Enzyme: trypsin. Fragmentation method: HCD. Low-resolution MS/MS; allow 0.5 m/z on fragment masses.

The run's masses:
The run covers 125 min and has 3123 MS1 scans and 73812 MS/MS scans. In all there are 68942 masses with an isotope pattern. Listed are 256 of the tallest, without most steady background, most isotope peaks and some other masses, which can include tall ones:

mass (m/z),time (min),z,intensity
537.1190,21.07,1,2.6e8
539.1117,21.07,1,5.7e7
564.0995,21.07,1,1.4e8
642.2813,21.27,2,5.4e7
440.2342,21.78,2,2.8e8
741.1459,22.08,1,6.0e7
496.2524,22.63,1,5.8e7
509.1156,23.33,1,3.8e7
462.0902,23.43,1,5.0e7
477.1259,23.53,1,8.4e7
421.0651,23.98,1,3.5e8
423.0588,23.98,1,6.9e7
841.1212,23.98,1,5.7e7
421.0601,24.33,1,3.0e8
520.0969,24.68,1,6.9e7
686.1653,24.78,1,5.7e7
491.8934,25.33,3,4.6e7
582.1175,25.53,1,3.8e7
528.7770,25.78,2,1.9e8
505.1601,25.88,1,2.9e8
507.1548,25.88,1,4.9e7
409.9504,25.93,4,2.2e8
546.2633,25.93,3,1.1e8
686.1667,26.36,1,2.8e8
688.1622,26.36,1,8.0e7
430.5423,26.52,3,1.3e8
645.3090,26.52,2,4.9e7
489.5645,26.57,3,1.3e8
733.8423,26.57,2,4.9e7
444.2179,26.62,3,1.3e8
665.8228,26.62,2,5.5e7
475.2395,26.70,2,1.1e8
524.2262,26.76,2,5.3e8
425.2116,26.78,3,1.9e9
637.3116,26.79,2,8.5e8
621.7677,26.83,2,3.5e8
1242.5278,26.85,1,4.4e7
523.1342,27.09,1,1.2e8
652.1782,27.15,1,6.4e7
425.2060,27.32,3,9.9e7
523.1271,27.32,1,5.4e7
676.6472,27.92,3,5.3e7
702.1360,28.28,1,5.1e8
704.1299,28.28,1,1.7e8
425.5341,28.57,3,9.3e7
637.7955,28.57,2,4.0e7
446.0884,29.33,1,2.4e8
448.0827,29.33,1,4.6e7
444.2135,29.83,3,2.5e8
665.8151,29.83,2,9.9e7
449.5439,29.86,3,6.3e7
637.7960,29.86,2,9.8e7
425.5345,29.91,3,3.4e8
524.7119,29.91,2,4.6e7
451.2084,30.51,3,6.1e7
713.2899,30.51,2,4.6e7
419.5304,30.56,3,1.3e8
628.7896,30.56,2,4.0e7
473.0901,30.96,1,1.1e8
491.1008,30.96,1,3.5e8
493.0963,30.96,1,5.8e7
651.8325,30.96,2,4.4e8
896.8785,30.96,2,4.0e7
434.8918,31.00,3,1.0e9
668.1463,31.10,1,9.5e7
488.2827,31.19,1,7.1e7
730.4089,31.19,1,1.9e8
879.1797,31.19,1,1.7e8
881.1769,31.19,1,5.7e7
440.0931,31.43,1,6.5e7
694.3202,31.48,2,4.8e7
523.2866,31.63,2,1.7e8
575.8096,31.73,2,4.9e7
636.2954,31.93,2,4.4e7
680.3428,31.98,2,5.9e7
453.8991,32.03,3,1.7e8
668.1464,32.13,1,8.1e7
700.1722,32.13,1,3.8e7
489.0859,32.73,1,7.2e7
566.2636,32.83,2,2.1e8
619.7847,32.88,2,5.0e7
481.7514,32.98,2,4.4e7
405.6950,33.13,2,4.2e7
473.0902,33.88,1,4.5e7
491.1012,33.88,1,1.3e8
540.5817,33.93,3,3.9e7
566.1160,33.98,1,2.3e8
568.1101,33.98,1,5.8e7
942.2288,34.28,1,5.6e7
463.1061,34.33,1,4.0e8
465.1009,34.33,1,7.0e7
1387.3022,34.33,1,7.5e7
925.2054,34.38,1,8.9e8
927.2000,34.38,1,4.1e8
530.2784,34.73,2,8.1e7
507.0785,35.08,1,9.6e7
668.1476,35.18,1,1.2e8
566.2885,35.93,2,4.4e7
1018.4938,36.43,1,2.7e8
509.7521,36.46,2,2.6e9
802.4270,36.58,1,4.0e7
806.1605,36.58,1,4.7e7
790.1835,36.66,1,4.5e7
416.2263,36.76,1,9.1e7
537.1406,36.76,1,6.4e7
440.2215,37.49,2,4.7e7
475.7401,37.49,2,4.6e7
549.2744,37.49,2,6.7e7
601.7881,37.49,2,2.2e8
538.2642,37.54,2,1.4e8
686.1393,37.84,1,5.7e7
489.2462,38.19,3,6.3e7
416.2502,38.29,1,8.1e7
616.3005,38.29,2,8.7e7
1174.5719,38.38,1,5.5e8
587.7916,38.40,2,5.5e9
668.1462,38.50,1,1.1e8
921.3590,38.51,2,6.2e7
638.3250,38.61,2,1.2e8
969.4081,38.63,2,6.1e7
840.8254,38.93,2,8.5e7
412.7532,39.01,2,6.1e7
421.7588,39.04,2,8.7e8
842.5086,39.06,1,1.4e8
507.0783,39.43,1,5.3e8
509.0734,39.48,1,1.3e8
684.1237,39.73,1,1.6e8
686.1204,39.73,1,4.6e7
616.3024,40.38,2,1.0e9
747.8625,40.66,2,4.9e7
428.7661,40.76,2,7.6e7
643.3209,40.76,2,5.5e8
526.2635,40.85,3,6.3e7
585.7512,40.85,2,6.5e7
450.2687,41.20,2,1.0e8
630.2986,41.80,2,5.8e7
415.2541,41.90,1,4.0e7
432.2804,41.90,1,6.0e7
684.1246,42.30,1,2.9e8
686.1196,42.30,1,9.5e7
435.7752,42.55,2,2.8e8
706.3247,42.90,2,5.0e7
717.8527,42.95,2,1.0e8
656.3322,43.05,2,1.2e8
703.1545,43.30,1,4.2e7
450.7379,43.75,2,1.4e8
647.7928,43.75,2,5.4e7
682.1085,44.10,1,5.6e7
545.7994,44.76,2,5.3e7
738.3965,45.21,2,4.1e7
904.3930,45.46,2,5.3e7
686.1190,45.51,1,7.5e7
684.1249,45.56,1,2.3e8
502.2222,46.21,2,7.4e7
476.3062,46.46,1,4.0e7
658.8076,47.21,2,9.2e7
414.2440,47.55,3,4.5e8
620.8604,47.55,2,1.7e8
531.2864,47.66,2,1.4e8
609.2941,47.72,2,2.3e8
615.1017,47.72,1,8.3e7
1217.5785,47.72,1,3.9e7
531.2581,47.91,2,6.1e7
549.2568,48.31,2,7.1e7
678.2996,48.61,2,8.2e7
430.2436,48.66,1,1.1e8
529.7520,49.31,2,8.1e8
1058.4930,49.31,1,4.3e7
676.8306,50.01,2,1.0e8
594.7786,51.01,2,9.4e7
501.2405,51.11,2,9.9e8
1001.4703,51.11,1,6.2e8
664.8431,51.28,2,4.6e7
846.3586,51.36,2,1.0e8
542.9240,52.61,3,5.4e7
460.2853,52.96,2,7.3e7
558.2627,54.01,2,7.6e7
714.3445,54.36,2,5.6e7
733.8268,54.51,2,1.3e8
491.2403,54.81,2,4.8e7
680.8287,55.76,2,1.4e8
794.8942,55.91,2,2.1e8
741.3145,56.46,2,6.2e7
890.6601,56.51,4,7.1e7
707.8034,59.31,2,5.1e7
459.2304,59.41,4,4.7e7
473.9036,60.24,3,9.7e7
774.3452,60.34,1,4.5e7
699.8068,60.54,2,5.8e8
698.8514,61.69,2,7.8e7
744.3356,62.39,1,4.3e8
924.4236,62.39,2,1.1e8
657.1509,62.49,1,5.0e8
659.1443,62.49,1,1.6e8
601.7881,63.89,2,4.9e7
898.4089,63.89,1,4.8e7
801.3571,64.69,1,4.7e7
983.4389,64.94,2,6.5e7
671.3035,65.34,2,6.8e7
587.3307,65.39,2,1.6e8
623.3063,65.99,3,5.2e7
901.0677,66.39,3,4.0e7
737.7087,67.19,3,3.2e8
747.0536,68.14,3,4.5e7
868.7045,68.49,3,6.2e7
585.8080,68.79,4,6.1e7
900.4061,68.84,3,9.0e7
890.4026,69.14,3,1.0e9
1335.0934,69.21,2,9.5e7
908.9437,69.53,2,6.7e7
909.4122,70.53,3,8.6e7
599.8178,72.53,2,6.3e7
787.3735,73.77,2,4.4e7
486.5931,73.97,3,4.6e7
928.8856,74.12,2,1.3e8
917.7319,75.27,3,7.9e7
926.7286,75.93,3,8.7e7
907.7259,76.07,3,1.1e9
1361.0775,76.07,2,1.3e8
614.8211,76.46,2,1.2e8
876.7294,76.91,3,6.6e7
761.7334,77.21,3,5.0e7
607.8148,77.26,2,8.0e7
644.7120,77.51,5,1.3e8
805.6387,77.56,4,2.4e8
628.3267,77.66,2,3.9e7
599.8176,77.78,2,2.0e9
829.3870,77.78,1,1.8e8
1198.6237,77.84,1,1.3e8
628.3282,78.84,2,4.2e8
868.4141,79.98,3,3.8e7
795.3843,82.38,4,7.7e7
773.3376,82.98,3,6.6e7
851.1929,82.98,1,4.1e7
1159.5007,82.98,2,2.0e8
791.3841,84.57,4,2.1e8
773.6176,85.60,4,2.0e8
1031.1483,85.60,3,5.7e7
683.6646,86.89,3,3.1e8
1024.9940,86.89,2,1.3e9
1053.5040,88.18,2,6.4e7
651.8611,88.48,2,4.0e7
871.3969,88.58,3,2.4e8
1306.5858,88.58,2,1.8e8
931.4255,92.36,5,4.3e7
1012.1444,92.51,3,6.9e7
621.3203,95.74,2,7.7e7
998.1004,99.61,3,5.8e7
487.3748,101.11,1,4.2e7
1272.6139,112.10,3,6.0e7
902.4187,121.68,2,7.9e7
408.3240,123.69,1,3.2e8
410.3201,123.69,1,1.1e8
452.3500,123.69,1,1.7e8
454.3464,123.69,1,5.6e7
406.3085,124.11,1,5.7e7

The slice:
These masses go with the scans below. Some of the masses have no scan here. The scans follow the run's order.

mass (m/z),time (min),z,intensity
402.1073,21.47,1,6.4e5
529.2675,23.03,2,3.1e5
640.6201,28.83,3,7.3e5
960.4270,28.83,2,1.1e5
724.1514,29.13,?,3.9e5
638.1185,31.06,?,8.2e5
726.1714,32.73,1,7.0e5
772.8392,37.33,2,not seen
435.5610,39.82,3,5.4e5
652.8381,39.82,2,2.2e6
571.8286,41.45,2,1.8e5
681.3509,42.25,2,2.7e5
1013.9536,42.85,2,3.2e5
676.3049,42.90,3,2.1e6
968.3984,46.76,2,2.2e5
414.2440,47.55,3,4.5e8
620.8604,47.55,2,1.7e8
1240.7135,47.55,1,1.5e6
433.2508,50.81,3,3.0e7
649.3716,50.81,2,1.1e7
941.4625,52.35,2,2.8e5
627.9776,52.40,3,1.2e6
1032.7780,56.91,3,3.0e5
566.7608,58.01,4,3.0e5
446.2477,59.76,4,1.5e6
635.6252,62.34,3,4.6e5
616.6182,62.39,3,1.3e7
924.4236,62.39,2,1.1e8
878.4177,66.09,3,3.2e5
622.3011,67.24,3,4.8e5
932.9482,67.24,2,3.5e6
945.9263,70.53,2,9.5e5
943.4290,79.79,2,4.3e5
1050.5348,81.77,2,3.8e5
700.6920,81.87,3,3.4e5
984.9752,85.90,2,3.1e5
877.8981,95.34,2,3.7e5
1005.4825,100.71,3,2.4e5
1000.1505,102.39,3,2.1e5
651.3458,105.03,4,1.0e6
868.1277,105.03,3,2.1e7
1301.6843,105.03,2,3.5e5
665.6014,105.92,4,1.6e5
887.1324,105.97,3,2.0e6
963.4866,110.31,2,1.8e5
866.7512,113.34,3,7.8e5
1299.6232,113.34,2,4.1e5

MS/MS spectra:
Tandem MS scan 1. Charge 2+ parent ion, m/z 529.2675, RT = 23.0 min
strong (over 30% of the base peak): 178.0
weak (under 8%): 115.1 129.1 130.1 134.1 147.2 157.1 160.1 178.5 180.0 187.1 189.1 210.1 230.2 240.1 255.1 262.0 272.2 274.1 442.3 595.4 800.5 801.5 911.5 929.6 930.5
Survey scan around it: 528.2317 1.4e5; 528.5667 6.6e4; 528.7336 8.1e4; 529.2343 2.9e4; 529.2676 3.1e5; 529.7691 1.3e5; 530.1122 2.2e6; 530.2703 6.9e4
Candidate: KEGGEDGIPR, probability 90%
Fragment annotation: y2 at 272.2, y4 at 442.3, y8 at 800.5, y8 M+1 at 801.5, y9 at 929.6, y9 M+1 at 930.5

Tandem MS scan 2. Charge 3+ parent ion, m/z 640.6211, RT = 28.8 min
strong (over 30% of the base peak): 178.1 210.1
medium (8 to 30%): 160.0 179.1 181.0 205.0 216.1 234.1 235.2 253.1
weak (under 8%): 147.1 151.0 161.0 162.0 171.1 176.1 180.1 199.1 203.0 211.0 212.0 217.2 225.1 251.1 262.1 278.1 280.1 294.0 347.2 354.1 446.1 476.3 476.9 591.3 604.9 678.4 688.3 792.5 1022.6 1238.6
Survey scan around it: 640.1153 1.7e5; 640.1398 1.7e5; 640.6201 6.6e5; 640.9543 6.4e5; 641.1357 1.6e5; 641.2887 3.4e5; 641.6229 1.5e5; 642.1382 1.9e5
Candidate: SQLTDHSEETNSDELSK, probability 99%
Fragment annotation: y1 at 147.1, b2-NH3 at 199.1, b2 at 216.1, y2 at 234.1, y3 at 347.2, y4 at 476.3, y5 at 591.3, y6 at 678.4, y12(2+) at 688.3, y7 at 792.5, y9 at 1022.6, y11 at 1238.6

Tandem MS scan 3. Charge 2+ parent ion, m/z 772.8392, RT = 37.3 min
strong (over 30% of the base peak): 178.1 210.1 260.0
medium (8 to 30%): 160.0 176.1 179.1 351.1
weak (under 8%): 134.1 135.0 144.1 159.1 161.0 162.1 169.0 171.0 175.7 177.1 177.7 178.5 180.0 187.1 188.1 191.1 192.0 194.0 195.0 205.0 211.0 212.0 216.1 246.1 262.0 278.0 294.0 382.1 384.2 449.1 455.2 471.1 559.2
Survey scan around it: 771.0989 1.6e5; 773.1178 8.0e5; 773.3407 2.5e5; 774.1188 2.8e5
Candidate: NTELEEGSETAHEV, probability 55%
Fragment annotation: a2 at 188.1, b2 at 216.1, y3 at 384.2, y4 at 455.2

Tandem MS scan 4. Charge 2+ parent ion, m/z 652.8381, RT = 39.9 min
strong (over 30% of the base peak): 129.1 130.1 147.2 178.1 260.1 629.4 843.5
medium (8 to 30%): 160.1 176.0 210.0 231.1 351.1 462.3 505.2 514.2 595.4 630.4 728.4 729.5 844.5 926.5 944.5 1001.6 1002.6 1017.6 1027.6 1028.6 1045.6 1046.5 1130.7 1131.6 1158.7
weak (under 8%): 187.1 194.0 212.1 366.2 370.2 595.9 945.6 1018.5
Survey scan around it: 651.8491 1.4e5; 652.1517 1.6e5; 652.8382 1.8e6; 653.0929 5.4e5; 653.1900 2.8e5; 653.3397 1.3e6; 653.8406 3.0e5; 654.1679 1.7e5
Candidate: DRDLEVDTTLK, probability 98%
Fragment annotation: y1-H2O at 129.1, y1 at 147.2, y2 at 260.1, b3-NH3 at 370.2, y4 at 462.3, y10(2+) at 595.4, b5 at 629.4, b5 M+1 at 630.4, b6 at 728.4, b6 M+1 at 729.5, b7 at 843.5, b7 M+1 at 844.5, b8-H2O at 926.5, b8 at 944.5, b8 M+1 at 945.6, b9 at 1045.6, b9 M+1 at 1046.5, a10 at 1130.7, b10 at 1158.7

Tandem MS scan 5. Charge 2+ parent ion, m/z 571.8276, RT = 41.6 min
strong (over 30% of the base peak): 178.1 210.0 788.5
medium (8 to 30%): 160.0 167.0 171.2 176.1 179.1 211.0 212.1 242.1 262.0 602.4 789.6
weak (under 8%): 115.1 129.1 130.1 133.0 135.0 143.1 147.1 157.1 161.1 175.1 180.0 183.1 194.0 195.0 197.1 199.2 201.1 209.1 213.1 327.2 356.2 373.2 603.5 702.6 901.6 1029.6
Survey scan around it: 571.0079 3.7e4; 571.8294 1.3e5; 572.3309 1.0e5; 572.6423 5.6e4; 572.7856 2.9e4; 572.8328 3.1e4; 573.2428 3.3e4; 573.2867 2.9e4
Candidate: LGAISVTQPTR, probability 99%
Fragment annotation: a2 at 143.1, y1-H2O at 157.1, b2 at 171.2, y1 at 175.1, b3 at 242.1, a4 at 327.2, y3-NH3 at 356.2, y3 at 373.2, y5 at 602.4, y5 M+1 at 603.5, y7 at 788.5, y7 M+1 at 789.6, y8 at 901.6, y10 at 1029.6

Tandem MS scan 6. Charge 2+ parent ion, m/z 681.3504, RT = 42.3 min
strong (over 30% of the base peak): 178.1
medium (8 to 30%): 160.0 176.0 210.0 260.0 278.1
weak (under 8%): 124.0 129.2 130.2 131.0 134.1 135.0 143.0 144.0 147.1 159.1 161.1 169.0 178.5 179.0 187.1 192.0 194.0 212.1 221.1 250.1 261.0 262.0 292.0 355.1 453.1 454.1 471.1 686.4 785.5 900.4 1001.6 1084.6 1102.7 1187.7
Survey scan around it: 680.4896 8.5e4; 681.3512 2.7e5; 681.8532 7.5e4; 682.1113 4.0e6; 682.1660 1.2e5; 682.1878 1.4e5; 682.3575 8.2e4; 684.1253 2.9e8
Candidate: DRDLE(+57.02)VDTTLK, probability 20%; else D(+57.02)RDLEVDTTLK, probability 5%; else DRD(+57.02)LEVDTTLK, probability 5%
Fragment annotation under the best match: y1-H2O at 129.2, y1 at 147.1, y2 at 260.0, b5 at 686.4, b7 at 900.4

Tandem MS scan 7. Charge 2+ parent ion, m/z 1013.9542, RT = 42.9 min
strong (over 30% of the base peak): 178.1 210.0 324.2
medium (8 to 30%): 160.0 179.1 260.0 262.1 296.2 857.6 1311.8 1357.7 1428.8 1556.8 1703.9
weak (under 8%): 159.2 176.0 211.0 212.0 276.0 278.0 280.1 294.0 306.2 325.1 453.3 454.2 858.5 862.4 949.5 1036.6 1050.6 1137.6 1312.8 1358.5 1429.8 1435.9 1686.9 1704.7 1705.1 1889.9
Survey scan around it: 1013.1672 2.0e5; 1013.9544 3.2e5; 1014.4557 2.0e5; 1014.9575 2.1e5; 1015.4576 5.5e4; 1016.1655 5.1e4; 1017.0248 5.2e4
Candidate: HWFQAGYSTSGANEAGTSR, probability 99%
Fragment annotation: Imm-W at 159.2, y2 at 262.1, a2 at 296.2, b2-H2O at 306.2, b2 at 324.2, b3-H2O at 453.3, y14 at 1357.7, y15 at 1428.8, y15 M+1 at 1429.8, y16 at 1556.8, y17-NH3 at 1686.9, y17 at 1703.9, y17 M+1 at 1704.7, y18 at 1889.9

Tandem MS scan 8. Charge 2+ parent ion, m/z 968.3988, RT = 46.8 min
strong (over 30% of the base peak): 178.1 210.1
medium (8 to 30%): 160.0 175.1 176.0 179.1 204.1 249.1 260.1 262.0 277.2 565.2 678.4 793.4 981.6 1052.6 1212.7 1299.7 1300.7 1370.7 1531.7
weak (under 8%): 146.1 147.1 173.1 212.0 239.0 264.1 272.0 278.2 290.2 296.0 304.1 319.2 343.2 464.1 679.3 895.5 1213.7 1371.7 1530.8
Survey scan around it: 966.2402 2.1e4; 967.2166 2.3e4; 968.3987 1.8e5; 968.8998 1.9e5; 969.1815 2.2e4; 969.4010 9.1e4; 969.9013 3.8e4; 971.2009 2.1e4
Candidate: YLEC(+57.02)ASC(+57.02)ASTDLTC(+57.02)ER, probability 99%
Fragment annotation: y1 at 175.1, a2 at 249.1, b2 at 277.2, y2 at 304.1, y3 at 464.1, y4 at 565.2, y5 at 678.4, y5 M+1 at 679.3, y6 at 793.4, y8 at 981.6, y9 at 1052.6, y10 at 1212.7, y10 M+1 at 1213.7, y11 at 1299.7, y11 M+1 at 1300.7, y12 at 1370.7, y13 at 1530.8, y13 M+1 at 1531.7

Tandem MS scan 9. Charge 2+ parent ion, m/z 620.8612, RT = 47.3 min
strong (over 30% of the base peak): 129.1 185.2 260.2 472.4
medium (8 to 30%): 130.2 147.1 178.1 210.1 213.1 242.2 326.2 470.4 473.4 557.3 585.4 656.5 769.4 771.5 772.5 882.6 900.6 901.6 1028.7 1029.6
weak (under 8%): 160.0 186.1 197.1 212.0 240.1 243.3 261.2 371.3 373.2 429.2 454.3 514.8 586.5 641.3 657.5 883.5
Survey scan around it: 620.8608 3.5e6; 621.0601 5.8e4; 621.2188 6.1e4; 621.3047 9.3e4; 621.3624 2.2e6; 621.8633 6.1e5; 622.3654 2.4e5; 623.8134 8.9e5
Candidate: VLKEDALPDLK, probability 99%
Fragment annotation: y1-H2O at 129.1, y1 at 147.1, a2 at 185.2, b2 at 213.1, y2-H2O at 242.2, y2 at 260.2, y4-H2O at 454.3, b4 at 470.4, y4 at 472.4, y4 M+1 at 473.4, y9(2+) at 514.8, y5 or b5 at 585.4, y6 or b6 at 656.5, b7 at 769.4, y7 at 771.5, y7 M+1 at 772.5, y8-H2O at 882.6, y8 at 900.6, y8 M+1 at 901.6, y9 at 1028.7, y9 M+1 at 1029.6

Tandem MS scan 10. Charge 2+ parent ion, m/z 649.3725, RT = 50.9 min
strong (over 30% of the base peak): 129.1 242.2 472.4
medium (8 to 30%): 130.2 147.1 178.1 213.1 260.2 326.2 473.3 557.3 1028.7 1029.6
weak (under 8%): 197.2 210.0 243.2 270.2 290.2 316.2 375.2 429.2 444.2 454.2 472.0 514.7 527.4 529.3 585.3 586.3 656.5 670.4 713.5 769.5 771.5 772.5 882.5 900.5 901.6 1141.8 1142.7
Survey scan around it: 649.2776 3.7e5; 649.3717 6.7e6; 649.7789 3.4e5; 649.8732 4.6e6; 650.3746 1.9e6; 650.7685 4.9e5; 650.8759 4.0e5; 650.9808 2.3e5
Compared with scan 9, this peptide measures about 57.02 Da heavier. Shared peaks include scan 9's y1, y2, y4, y7, y8 and y9. Moved by the same mass: that scan's b2 to 270.2, b4 to 527.4.
Candidate: (+57.02)-VLKEDALPDLK, probability 90%
Fragment annotation: a1 at 129.1, y1 at 147.1, a2 at 242.2, y2 at 260.2, b2 at 270.2, y3 at 375.2, y4-H2O at 454.2, y4 at 472.4, y4 M+1 at 473.3, b4 at 527.4, y5 at 585.3, y6 at 656.5, b6 at 713.5, y7 at 771.5, y7 M+1 at 772.5, y8-H2O at 882.5, y8 at 900.5, y8 M+1 at 901.6, y9 at 1028.7, y9 M+1 at 1029.6, y10 at 1141.8, y10 M+1 at 1142.7

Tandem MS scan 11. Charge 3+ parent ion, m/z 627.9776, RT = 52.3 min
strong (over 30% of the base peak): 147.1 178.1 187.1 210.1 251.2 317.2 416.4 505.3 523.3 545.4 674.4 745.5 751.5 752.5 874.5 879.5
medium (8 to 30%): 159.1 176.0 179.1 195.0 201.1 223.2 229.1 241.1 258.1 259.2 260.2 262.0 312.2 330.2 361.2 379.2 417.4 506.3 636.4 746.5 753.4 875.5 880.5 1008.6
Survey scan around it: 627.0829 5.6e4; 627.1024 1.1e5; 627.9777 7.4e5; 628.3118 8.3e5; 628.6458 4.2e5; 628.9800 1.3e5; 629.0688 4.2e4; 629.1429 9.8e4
Candidate: HLQGSLDAGEEAEEVGLK, probability 99%
Fragment annotation: y1 at 147.1, y3(2+) at 159.1, a2 at 223.2, b2 at 251.2, y3 at 317.2, b3-H2O at 361.2, b3 at 379.2, y4 at 416.4, y4 M+1 at 417.4, b5 at 523.3, y5 at 545.4, b6 at 636.4, y6 at 674.4, y7 at 745.5, y7 M+1 at 746.5, b7 at 751.5, y8 at 874.5, y8 M+1 at 875.5, b9 at 879.5, b9 M+1 at 880.5, b10 at 1008.6

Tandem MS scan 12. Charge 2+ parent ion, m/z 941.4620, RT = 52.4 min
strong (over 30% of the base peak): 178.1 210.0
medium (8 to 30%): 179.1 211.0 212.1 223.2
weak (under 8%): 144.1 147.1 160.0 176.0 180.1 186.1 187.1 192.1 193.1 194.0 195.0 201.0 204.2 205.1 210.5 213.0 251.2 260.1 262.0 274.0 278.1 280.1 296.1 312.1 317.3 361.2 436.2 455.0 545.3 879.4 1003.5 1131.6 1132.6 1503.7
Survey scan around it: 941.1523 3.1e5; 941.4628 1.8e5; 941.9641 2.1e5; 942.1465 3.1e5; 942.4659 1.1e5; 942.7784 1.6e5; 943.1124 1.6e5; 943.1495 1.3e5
The same neutral mass as scan 11, at another charge and at about the same time. Shared peaks include scan 11's b2, b9, y1, y3 and y5.
Candidate: HLQGSLDAGEEAEEVGLK, probability 90%
Fragment annotation: y1 at 147.1, a2 at 223.2, b2 at 251.2, y2 at 260.1, y3 at 317.3, b3-H2O at 361.2, b4 at 436.2, y5 at 545.3, b9 at 879.4, y9 at 1003.5, y11 at 1131.6, y11 M+1 at 1132.6, y15 at 1503.7

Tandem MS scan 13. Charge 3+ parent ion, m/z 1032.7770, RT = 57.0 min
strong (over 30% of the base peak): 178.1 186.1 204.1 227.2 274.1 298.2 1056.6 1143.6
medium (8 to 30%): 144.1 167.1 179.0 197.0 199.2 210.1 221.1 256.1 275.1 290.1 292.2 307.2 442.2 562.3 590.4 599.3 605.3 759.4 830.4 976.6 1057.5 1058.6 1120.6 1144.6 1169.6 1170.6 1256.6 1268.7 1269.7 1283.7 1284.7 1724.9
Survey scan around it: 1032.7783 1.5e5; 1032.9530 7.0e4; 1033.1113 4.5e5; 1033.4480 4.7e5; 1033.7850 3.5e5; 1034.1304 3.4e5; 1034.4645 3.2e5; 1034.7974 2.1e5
Candidate: KGQYLSM(+15.99)DTEVEEENALSPEAC(+57.02)YEC(+57.02)K, probability 90%
Fragment annotation: b2 at 186.1, y2 at 307.2, b5 at 590.4, y4 at 599.3, y5 at 759.4, y6 at 830.4, y8 at 1056.6, y8 M+1 at 1057.5, y9 at 1143.6, y9 M+1 at 1144.6, b10 or b21(2+) at 1169.6, y10 at 1256.6, b11 at 1268.7, b11 M+1 at 1269.7

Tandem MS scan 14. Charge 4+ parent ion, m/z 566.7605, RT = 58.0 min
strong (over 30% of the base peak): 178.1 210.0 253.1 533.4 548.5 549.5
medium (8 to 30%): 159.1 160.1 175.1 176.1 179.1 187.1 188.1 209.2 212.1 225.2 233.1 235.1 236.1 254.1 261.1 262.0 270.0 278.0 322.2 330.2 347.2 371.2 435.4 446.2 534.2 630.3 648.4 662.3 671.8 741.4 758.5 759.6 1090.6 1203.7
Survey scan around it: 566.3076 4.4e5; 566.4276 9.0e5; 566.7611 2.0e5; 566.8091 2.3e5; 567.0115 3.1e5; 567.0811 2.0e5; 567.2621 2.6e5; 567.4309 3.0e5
Candidate: DHPDLQGHPTDEIFESVGDR, probability 90%
Fragment annotation: y1 at 175.1, a2 at 225.2, b4(2+) at 233.1, b2-H2O at 235.1, b2 at 253.1, a3 at 322.2, y3-NH3 at 330.2, y3 at 347.2, y4 at 446.2, y5 at 533.4, b10(2+) at 549.5, y6 at 662.3, b12(2+) at 671.8

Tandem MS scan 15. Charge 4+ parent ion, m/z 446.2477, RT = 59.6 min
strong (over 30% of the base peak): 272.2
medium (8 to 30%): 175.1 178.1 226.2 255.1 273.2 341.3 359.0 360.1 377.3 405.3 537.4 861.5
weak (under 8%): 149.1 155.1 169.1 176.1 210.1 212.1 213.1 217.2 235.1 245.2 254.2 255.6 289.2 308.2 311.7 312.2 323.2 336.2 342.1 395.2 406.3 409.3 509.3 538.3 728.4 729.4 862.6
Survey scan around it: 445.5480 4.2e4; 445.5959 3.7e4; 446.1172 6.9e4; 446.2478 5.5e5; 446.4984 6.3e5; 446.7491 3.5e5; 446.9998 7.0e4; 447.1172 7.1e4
Candidate: PKDPVIPGIHPFPDPR, probability 80%; else VLLWPRRAHDEHPR, probability 5%
Fragment annotation under the best match: y1 at 175.1, b2 at 226.2, y2-H2O at 254.2, y2-NH3 at 255.1, y2 at 272.2, b3-H2O at 323.2, b3 at 341.3, b5 at 537.4, b5 M+1 at 538.3, y6 at 728.4

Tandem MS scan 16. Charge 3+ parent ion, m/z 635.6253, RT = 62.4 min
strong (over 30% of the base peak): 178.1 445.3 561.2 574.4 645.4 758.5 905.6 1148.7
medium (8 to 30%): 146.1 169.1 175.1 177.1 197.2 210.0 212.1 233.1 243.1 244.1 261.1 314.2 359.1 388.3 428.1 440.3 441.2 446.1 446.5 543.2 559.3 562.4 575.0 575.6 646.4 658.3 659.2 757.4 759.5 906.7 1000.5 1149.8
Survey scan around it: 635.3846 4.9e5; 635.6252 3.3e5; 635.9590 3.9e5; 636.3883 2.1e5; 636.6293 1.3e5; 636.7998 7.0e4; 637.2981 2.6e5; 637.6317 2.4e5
Candidate: not identified

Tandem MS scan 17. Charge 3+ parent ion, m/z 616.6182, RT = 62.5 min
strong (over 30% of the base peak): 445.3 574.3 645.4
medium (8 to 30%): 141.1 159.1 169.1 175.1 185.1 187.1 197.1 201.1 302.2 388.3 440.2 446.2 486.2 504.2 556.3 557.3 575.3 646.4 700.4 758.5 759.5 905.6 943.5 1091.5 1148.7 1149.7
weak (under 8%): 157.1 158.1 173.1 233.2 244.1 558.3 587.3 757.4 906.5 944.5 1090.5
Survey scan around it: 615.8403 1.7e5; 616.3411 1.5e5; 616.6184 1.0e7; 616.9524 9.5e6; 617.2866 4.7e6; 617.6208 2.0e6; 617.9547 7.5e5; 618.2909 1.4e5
Candidate: ADDSDPVGGEFLAEGGGVR, probability 99%
Fragment annotation: y1-H2O at 157.1, a2 at 159.1, b2-H2O at 169.1, y1 at 175.1, b2 at 187.1, b3 at 302.2, y4 at 388.3, y5 at 445.3, y5 M+1 at 446.2, b5-H2O at 486.2, b5 at 504.2, y6-H2O at 556.3, y6-NH3 at 557.3, y6 at 574.3, y6 M+1 at 575.3, y7 at 645.4, y7 M+1 at 646.4, b7 at 700.4, b8 at 757.4, y8 at 758.5, y9 at 905.6, y9 M+1 at 906.5, b10 at 943.5, b10 M+1 at 944.5, b11 at 1090.5, y11 at 1091.5, y12 at 1148.7, y12 M+1 at 1149.7

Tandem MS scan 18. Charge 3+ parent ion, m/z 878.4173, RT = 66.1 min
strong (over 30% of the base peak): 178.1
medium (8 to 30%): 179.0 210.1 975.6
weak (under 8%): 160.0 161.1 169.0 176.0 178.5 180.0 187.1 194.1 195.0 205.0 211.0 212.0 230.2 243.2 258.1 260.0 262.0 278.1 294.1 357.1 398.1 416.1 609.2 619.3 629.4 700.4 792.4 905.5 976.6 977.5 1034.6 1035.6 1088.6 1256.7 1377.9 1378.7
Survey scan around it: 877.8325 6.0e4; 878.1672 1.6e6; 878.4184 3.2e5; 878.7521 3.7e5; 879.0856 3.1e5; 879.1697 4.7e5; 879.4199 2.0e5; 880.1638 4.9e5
Candidate: EREVDYLETQNPALPC(+57.02)VEVDEK, probability 90%
Fragment annotation: y5 at 619.3, b5 at 629.4, b6 at 792.4, b7 at 905.5, y8 at 975.6, y8 M+1 at 976.6, b8 at 1034.6, b8 M+1 at 1035.6, y9 at 1088.6, y11 at 1256.7

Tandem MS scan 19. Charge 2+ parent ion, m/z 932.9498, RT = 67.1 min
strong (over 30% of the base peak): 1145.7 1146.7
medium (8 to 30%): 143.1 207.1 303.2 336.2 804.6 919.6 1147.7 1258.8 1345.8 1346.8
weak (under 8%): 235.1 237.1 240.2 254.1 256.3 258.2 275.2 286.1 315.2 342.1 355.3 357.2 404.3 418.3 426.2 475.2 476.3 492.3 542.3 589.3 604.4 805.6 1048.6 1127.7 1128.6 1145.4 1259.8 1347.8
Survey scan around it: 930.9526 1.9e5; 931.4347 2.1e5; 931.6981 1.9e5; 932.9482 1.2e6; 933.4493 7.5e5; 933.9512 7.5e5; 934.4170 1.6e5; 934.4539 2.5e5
Candidate: AYDGLSLPEDAETVTAGR, probability 99%
Fragment annotation: a2 at 207.1, y3 at 303.2, y4 at 404.3, a5 at 492.3, b6-H2O at 589.3, y6 at 604.4, y8 at 804.6, y8 M+1 at 805.6, y9 at 919.6, y10 at 1048.6, y11-H2O at 1127.7, y11-NH3 at 1128.6, y11 at 1145.7, y11 M+1 at 1146.7, y12 at 1258.8, y12 M+1 at 1259.8, y13 at 1345.8, y13 M+1 at 1346.8

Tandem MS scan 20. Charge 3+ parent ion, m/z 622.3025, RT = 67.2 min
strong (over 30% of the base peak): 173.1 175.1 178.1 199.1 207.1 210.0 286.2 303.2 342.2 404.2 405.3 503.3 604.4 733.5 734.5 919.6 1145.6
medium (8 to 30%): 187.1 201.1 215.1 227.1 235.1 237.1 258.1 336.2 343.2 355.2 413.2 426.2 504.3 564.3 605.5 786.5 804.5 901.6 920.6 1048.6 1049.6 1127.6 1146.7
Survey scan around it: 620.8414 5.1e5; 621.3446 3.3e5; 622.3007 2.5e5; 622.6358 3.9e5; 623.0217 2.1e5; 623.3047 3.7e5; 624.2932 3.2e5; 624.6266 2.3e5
Same neutral mass as scan 19, in a different charge state and at about the same time. The peaks in common include that scan's y3, y4, y6, y8, y9, y10 and y11.
Candidate: AYDGLSLPEDAETVTAGR, probability 99%
Fragment annotation: y1 at 175.1, a2 at 207.1, b2 at 235.1, y3-NH3 at 286.2, y3 at 303.2, y4 at 404.2, y4 M+1 at 405.3, y5 at 503.3, y5 M+1 at 504.3, y11-H2O(2+) at 564.3, y6 at 604.4, y6 M+1 at 605.5, y7 at 733.5, y7 M+1 at 734.5, y8-H2O at 786.5, y8 at 804.5, y9 at 919.6, y9 M+1 at 920.6, y10 at 1048.6, y11-H2O at 1127.6, y11 at 1145.6, y11 M+1 at 1146.7

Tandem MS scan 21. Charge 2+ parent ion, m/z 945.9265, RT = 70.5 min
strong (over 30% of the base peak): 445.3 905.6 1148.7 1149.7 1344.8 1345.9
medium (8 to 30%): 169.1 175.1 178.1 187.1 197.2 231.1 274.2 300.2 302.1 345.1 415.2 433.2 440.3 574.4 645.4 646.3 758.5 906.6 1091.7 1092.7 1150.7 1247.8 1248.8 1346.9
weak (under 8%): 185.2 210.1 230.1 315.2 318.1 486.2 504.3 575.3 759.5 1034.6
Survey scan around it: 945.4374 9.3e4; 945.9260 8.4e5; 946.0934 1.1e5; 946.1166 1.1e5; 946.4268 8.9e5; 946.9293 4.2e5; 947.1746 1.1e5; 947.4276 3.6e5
Relative to scan 17, the neutral mass is about 43.01 Da heavier. Shared peaks include scan 17's y1, y5, y6, y7, y8, y9, y11 and y12. Moved by the same mass: scan 17's b2 to 230.1, b3 to 345.1.
Candidate: (+43.01)-ADDSDPVGGEFLAEGGGVR, probability 65%
Fragment annotation: y1 at 175.1, b2 at 230.1, y2 at 274.2, b3 at 345.1, y5 at 445.3, y6 at 574.4, y6 M+1 at 575.3, y7 at 645.4, y7 M+1 at 646.3, y8 at 758.5, y8 M+1 at 759.5, y9 at 905.6, y9 M+1 at 906.6, y10 at 1034.6, y11 at 1091.7, y11 M+1 at 1092.7, y12 at 1148.7, y12 M+1 at 1149.7, y13 at 1247.8, y13 M+1 at 1248.8, y14 at 1344.8, y14 M+1 at 1345.9

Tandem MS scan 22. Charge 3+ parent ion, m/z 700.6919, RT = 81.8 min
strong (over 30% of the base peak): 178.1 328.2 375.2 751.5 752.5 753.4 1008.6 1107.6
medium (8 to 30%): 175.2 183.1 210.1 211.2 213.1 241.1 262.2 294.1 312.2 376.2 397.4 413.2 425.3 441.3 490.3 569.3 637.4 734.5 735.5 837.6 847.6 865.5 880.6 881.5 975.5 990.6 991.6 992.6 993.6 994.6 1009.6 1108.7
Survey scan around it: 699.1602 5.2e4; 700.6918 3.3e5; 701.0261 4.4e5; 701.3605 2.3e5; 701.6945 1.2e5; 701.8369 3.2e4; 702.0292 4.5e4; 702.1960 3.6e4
Candidate: LPTLPDDIQVQENFDLSR, probability 99%
Fragment annotation: y1 at 175.2, y2 at 262.2, b3 at 312.2, y3 at 375.2, y3 M+1 at 376.2, a4 at 397.4, b4 at 425.3, y4 at 490.3, y5 or b6 at 637.4, b7-H2O or y6-NH3 at 734.5, y6 at 751.5, b7 at 752.5, b7 M+1 at 753.4, b8 at 865.5, y7 at 880.6, b9-H2O at 975.5, y8-H2O at 990.6, y8-NH3 at 991.6, y8-NH3 M+1 at 992.6, b9 at 993.6, b9 M+1 at 994.6, y8 at 1008.6, y8 M+1 at 1009.6, y9 at 1107.6, y9 M+1 at 1108.7

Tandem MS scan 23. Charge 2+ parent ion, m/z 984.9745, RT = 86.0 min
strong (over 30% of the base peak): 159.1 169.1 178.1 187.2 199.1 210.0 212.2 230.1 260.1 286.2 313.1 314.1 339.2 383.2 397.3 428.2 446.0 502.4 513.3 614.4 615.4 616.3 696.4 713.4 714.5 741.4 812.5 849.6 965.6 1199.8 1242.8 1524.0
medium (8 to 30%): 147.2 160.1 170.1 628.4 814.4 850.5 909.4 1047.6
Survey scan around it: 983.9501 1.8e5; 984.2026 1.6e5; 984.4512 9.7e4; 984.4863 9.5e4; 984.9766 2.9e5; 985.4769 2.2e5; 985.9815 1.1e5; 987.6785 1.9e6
Candidate: GESGDPALDYDYALLELK, probability 99%
Fragment annotation: y1 at 147.2, a2 at 159.1, b2-H2O at 169.1, b2 at 187.2, y2 at 260.1, b4-H2O at 313.1, b5-H2O at 428.2, b5 at 446.0, y4 at 502.4, b7 at 614.4, a9 at 814.4, y7 at 849.6, y10 at 1242.8, y13 at 1524.0

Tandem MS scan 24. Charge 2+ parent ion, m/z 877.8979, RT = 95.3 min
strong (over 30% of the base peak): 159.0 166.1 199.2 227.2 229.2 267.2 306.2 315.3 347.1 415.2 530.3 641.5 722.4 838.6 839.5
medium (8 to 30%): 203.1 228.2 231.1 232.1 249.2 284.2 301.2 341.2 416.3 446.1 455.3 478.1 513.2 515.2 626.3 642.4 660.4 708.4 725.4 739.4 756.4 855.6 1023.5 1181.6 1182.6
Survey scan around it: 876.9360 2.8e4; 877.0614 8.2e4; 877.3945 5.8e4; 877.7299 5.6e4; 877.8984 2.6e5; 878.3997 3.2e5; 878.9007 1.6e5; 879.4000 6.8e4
Candidate: LLNNWDVC(+57.02)ADMVGTF, probability 99%
Fragment annotation: Imm-W at 159.0, y1 at 166.1, a2 at 199.2, b2 at 227.2, y2-H2O at 249.2, y2 at 267.2, y3-H2O at 306.2, b3 at 341.2, b4 at 455.3, b5 at 641.5, b5 M+1 at 642.4, b6-NH3 at 739.4, b6 at 756.4, b7 at 855.6

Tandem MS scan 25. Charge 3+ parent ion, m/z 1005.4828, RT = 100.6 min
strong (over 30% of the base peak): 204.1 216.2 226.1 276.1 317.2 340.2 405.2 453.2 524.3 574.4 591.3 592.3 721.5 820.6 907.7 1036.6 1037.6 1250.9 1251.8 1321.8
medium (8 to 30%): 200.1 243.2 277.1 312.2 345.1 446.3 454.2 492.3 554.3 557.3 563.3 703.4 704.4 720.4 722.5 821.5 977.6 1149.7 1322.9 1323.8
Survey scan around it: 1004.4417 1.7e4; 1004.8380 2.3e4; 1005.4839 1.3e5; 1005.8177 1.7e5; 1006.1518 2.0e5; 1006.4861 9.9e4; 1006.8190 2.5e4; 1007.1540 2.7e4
Candidate: TNEM(+15.99)VEEQYTPQNLATLESVFQELGK, probability 99%
Fragment annotation: y2 at 204.1, b2 at 216.2, y3 or a3 at 317.2, b3 at 345.1, y4 at 446.3, b4 at 492.3, y5-NH3 at 557.3, a5 at 563.3, y5 at 574.4, b5 at 591.3, b5 M+1 at 592.3, y6-H2O or b6-NH3 at 703.4, y6-NH3 at 704.4, b6 at 720.4, y6 at 721.5, y6 M+1 at 722.5, y7 at 820.6, y8 at 907.7, b8 at 977.6, y9 at 1036.6, y9 M+1 at 1037.6, y10 at 1149.7, y11 at 1250.9, y12 at 1321.8, y12 M+1 at 1322.9

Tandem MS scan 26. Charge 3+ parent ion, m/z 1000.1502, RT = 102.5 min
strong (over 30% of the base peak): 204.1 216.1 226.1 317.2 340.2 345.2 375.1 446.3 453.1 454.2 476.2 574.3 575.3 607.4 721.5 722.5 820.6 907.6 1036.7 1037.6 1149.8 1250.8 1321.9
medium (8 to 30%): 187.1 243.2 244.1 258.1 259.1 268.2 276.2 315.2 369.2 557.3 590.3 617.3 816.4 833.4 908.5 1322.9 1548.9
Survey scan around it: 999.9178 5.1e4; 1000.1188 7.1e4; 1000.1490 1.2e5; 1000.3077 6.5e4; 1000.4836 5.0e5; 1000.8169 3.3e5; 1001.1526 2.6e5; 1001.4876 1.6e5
Compared with scan 25, the neutral mass is about 16.00 Da lighter. Recurring here: scan 25's y5, y6, y7, y8, y9, y10, y11 and y12. Moved by the same mass: that scan's b4 to 476.2.
Candidate: TNEMVEEQYTPQNLATLESVFQELGK, probability 99%
Fragment annotation: y2-NH3 at 187.1, y2 at 204.1, b2 at 216.1, y3 at 317.2, b3 at 345.2, y4 at 446.3, b4 at 476.2, b5-H2O or y5-NH3 at 557.3, y5 at 574.3, y6 at 721.5, y6 M+1 at 722.5, b7-NH3 at 816.4, y7 at 820.6, b7 at 833.4, y8 at 907.6, y8 M+1 at 908.5, y9 at 1036.7, y9 M+1 at 1037.6, y10 at 1149.8, y11 at 1250.8, y12 at 1321.9, y12 M+1 at 1322.9, y14 at 1548.9

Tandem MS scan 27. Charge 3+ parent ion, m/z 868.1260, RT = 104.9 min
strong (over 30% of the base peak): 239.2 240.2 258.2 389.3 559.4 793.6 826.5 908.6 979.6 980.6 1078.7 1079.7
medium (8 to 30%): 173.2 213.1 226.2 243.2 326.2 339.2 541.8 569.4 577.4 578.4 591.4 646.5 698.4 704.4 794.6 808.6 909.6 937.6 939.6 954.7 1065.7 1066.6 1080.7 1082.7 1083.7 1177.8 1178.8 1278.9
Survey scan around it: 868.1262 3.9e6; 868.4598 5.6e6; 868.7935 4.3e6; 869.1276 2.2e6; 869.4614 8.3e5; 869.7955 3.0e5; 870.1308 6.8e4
Candidate: QKPQITEEQLETVVADFSGLLEK, probability 99%
Fragment annotation: y3 at 389.3, b9(2+) at 541.8, y5 at 559.4, b5-H2O at 577.4, b5-NH3 at 578.4, y6 at 646.5, y13(2+) or b12-H2O(2+) at 704.4, y7 at 793.6, y7 M+1 at 794.6, b7-NH3 at 808.6, y8 at 908.6, y8 M+1 at 909.6, b8-NH3 at 937.6, b8 at 954.7, y9 at 979.6, y9 M+1 at 980.6, b9-NH3 at 1065.7, b9-NH3 M+1 at 1066.6, y10 at 1078.7, y10 M+1 at 1079.7, b9 at 1082.7, b9 M+1 at 1083.7, y11 at 1177.8, b10-NH3 at 1178.8, y12 at 1278.9

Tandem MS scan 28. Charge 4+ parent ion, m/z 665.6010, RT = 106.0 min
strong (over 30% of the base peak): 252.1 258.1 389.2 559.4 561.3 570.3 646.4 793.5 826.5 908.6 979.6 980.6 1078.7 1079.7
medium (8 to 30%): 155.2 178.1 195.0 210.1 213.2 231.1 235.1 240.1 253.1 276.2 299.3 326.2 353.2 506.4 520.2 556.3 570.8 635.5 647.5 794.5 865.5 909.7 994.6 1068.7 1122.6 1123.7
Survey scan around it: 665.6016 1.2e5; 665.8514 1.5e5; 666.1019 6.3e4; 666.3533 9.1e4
Candidate: QKPQITE(+57.02)EQLETVVADFSGLLEK, probability 15%; else (+57.02)-QKPQITEEQLETVVADFSGLLEK, probability 10%; else QKPQITEE(+57.02)QLETVVADFSGLLEK, probability 5%; else QK(+57.02)PQITEEQLETVVADFSGLLEK, probability 5%
Fragment annotation under the best match: b2-NH3 at 240.1, y2-H2O at 258.1, y2 at 276.2, a3 at 326.2, y3 at 389.2, b8(2+) at 506.4, y5 at 559.4, b9(2+) at 570.3, y6 at 646.4, y7 at 793.5, y7 M+1 at 794.5, b7-NH3 at 865.5, y8 at 908.6, y8 M+1 at 909.7, y9 at 979.6, y9 M+1 at 980.6, y10 at 1078.7, b9-NH3 at 1122.6

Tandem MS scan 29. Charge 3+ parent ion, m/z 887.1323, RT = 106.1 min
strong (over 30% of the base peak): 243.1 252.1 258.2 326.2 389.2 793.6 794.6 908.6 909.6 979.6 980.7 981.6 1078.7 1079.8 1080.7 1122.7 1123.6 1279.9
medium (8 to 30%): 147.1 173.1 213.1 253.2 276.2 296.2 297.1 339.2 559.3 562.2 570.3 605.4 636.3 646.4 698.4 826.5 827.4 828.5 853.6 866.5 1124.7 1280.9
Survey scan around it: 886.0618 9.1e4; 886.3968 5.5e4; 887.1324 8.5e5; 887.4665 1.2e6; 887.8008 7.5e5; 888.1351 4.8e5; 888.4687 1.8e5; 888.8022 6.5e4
Relative to scan 27, the neutral mass is about 57.02 Da heavier. Recurring here: that scan's y3, y5, y6, y7, y8, y9 and y10. Moved by the same mass, divided by the ion's charge: that scan's b9(2+) to 570.3.
Candidate: (+57.02)-QKPQITEEQLETVVADFSGLLEK, probability 55%; else QK(+57.02)PQITEEQLETVVADFSGLLEK, probability 15%
Fragment annotation under the best match: y1 at 147.1, y2-H2O at 258.2, y2 at 276.2, b2-H2O at 296.2, b2-NH3 at 297.1, y3 at 389.2, y5 at 559.3, b9(2+) at 570.3, y6 at 646.4, y7 at 793.6, y8 at 908.6, y9 at 979.6, y10 at 1078.7, b19(2+) at 1079.8

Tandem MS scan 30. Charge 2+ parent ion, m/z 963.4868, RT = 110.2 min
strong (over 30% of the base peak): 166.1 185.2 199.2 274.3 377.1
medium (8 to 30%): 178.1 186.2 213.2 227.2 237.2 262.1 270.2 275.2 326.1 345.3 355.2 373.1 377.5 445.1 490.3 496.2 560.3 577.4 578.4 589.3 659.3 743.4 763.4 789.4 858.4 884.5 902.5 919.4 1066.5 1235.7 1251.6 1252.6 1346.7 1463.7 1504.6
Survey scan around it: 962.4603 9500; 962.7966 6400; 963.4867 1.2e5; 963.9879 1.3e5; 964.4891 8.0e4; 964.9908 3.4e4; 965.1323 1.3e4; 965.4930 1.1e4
Candidate: FNDLGEENFQGLVLIAF, probability 99%
Fragment annotation: y1 at 166.1, y2 at 237.2, b2 at 262.1, b3 at 377.1, b4 at 490.3, b6-NH3 at 659.3, b8 at 919.4, b9 at 1066.5, b11 at 1251.6, b11 M+1 at 1252.6, b12-H2O at 1346.7, b13 at 1463.7

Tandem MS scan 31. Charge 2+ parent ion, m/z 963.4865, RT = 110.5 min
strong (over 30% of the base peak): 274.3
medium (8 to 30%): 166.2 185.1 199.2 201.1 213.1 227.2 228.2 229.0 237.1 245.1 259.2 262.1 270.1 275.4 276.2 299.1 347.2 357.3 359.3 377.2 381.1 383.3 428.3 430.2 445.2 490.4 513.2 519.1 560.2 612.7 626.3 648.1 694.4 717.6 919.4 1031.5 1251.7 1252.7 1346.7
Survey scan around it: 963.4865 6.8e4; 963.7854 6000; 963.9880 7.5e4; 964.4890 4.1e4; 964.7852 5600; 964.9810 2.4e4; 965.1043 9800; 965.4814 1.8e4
Same precursor as scan 30 and at about the same time. Shared peaks include that scan's b2, b3, b8, y1 and y2.
Candidate: FNDLGEENFQGLVLIAF, probability 90%
Fragment annotation: y1 at 166.2, y2 at 237.1, b2-NH3 at 245.1, b2 at 262.1, b3-H2O at 359.3, b3 at 377.2, b8 at 919.4

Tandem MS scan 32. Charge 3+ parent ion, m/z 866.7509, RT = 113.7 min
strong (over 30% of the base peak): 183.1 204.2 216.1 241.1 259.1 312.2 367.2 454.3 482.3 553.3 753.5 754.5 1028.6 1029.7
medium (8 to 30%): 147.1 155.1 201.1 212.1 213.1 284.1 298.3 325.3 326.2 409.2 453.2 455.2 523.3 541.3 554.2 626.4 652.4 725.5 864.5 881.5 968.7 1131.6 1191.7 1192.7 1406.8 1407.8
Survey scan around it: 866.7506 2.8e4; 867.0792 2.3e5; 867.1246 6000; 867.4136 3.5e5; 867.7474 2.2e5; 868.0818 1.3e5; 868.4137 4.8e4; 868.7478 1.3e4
Candidate: (-17.03)-QAEEPNLQSLVSQYFQTVADYGK, probability 99%
Fragment annotation: y1 at 147.1, a2 at 155.1, b2 at 183.1, y2 at 204.2, a3 at 284.1, b3 at 312.2, y3 at 367.2, y4 at 482.3, y5 at 553.3, y5 M+1 at 554.2, y6 or b6 at 652.4, y7 at 753.5, y7 M+1 at 754.5, y8-NH3 at 864.5, y8 at 881.5, y9 at 1028.6, y9 M+1 at 1029.7, y10 at 1191.7, y12 at 1406.8

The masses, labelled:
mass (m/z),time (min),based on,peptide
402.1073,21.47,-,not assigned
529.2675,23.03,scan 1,KEGGEDGIPR
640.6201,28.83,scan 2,SQLTDHSEETNSDELSK
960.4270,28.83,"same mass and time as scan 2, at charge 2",SQLTDHSEETNSDELSK
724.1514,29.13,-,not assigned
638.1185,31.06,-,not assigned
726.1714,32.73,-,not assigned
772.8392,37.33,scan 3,NTELEEGSETAHEV (uncertain)
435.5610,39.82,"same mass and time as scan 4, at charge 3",DRDLEVDTTLK
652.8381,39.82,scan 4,DRDLEVDTTLK
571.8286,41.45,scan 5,LGAISVTQPTR
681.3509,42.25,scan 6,DRDLE(+57.02)VDTTLK (only a guess)
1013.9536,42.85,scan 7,HWFQAGYSTSGANEAGTSR
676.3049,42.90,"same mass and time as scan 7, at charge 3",HWFQAGYSTSGANEAGTSR
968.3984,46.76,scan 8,YLEC(+57.02)ASC(+57.02)ASTDLTC(+57.02)ER
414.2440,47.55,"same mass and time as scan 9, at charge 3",VLKEDALPDLK
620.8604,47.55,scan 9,VLKEDALPDLK
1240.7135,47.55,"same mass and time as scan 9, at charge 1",VLKEDALPDLK
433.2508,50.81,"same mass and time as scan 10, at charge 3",(+57.02)-VLKEDALPDLK
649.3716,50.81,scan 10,(+57.02)-VLKEDALPDLK
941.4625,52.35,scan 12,HLQGSLDAGEEAEEVGLK
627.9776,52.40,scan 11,HLQGSLDAGEEAEEVGLK
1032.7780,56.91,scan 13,KGQYLSM(+15.99)DTEVEEENALSPEAC(+57.02)YEC(+57.02)K
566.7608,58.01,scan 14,DHPDLQGHPTDEIFESVGDR
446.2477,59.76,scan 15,PKDPVIPGIHPFPDPR (uncertain)
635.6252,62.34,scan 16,not assigned
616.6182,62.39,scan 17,ADDSDPVGGEFLAEGGGVR
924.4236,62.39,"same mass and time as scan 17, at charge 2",ADDSDPVGGEFLAEGGGVR
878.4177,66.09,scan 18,EREVDYLETQNPALPC(+57.02)VEVDEK
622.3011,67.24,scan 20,AYDGLSLPEDAETVTAGR
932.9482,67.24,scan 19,AYDGLSLPEDAETVTAGR
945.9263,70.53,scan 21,(+43.01)-ADDSDPVGGEFLAEGGGVR (uncertain)
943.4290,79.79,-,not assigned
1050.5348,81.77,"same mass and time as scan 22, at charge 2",LPTLPDDIQVQENFDLSR
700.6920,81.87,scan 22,LPTLPDDIQVQENFDLSR
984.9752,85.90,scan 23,GESGDPALDYDYALLELK
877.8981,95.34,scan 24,LLNNWDVC(+57.02)ADMVGTF
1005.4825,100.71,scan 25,TNEM(+15.99)VEEQYTPQNLATLESVFQELGK
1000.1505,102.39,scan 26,TNEMVEEQYTPQNLATLESVFQELGK
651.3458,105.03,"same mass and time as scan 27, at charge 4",QKPQITEEQLETVVADFSGLLEK
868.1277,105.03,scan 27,QKPQITEEQLETVVADFSGLLEK
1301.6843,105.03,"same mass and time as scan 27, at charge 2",QKPQITEEQLETVVADFSGLLEK
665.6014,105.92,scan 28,QKPQITE(+57.02)EQLETVVADFSGLLEK (only a guess)
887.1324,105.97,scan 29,(+57.02)-QKPQITEEQLETVVADFSGLLEK (uncertain)
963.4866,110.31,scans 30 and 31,FNDLGEENFQGLVLIAF
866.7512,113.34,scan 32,(-17.03)-QAEEPNLQSLVSQYFQTVADYGK
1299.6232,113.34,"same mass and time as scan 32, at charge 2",(-17.03)-QAEEPNLQSLVSQYFQTVADYGK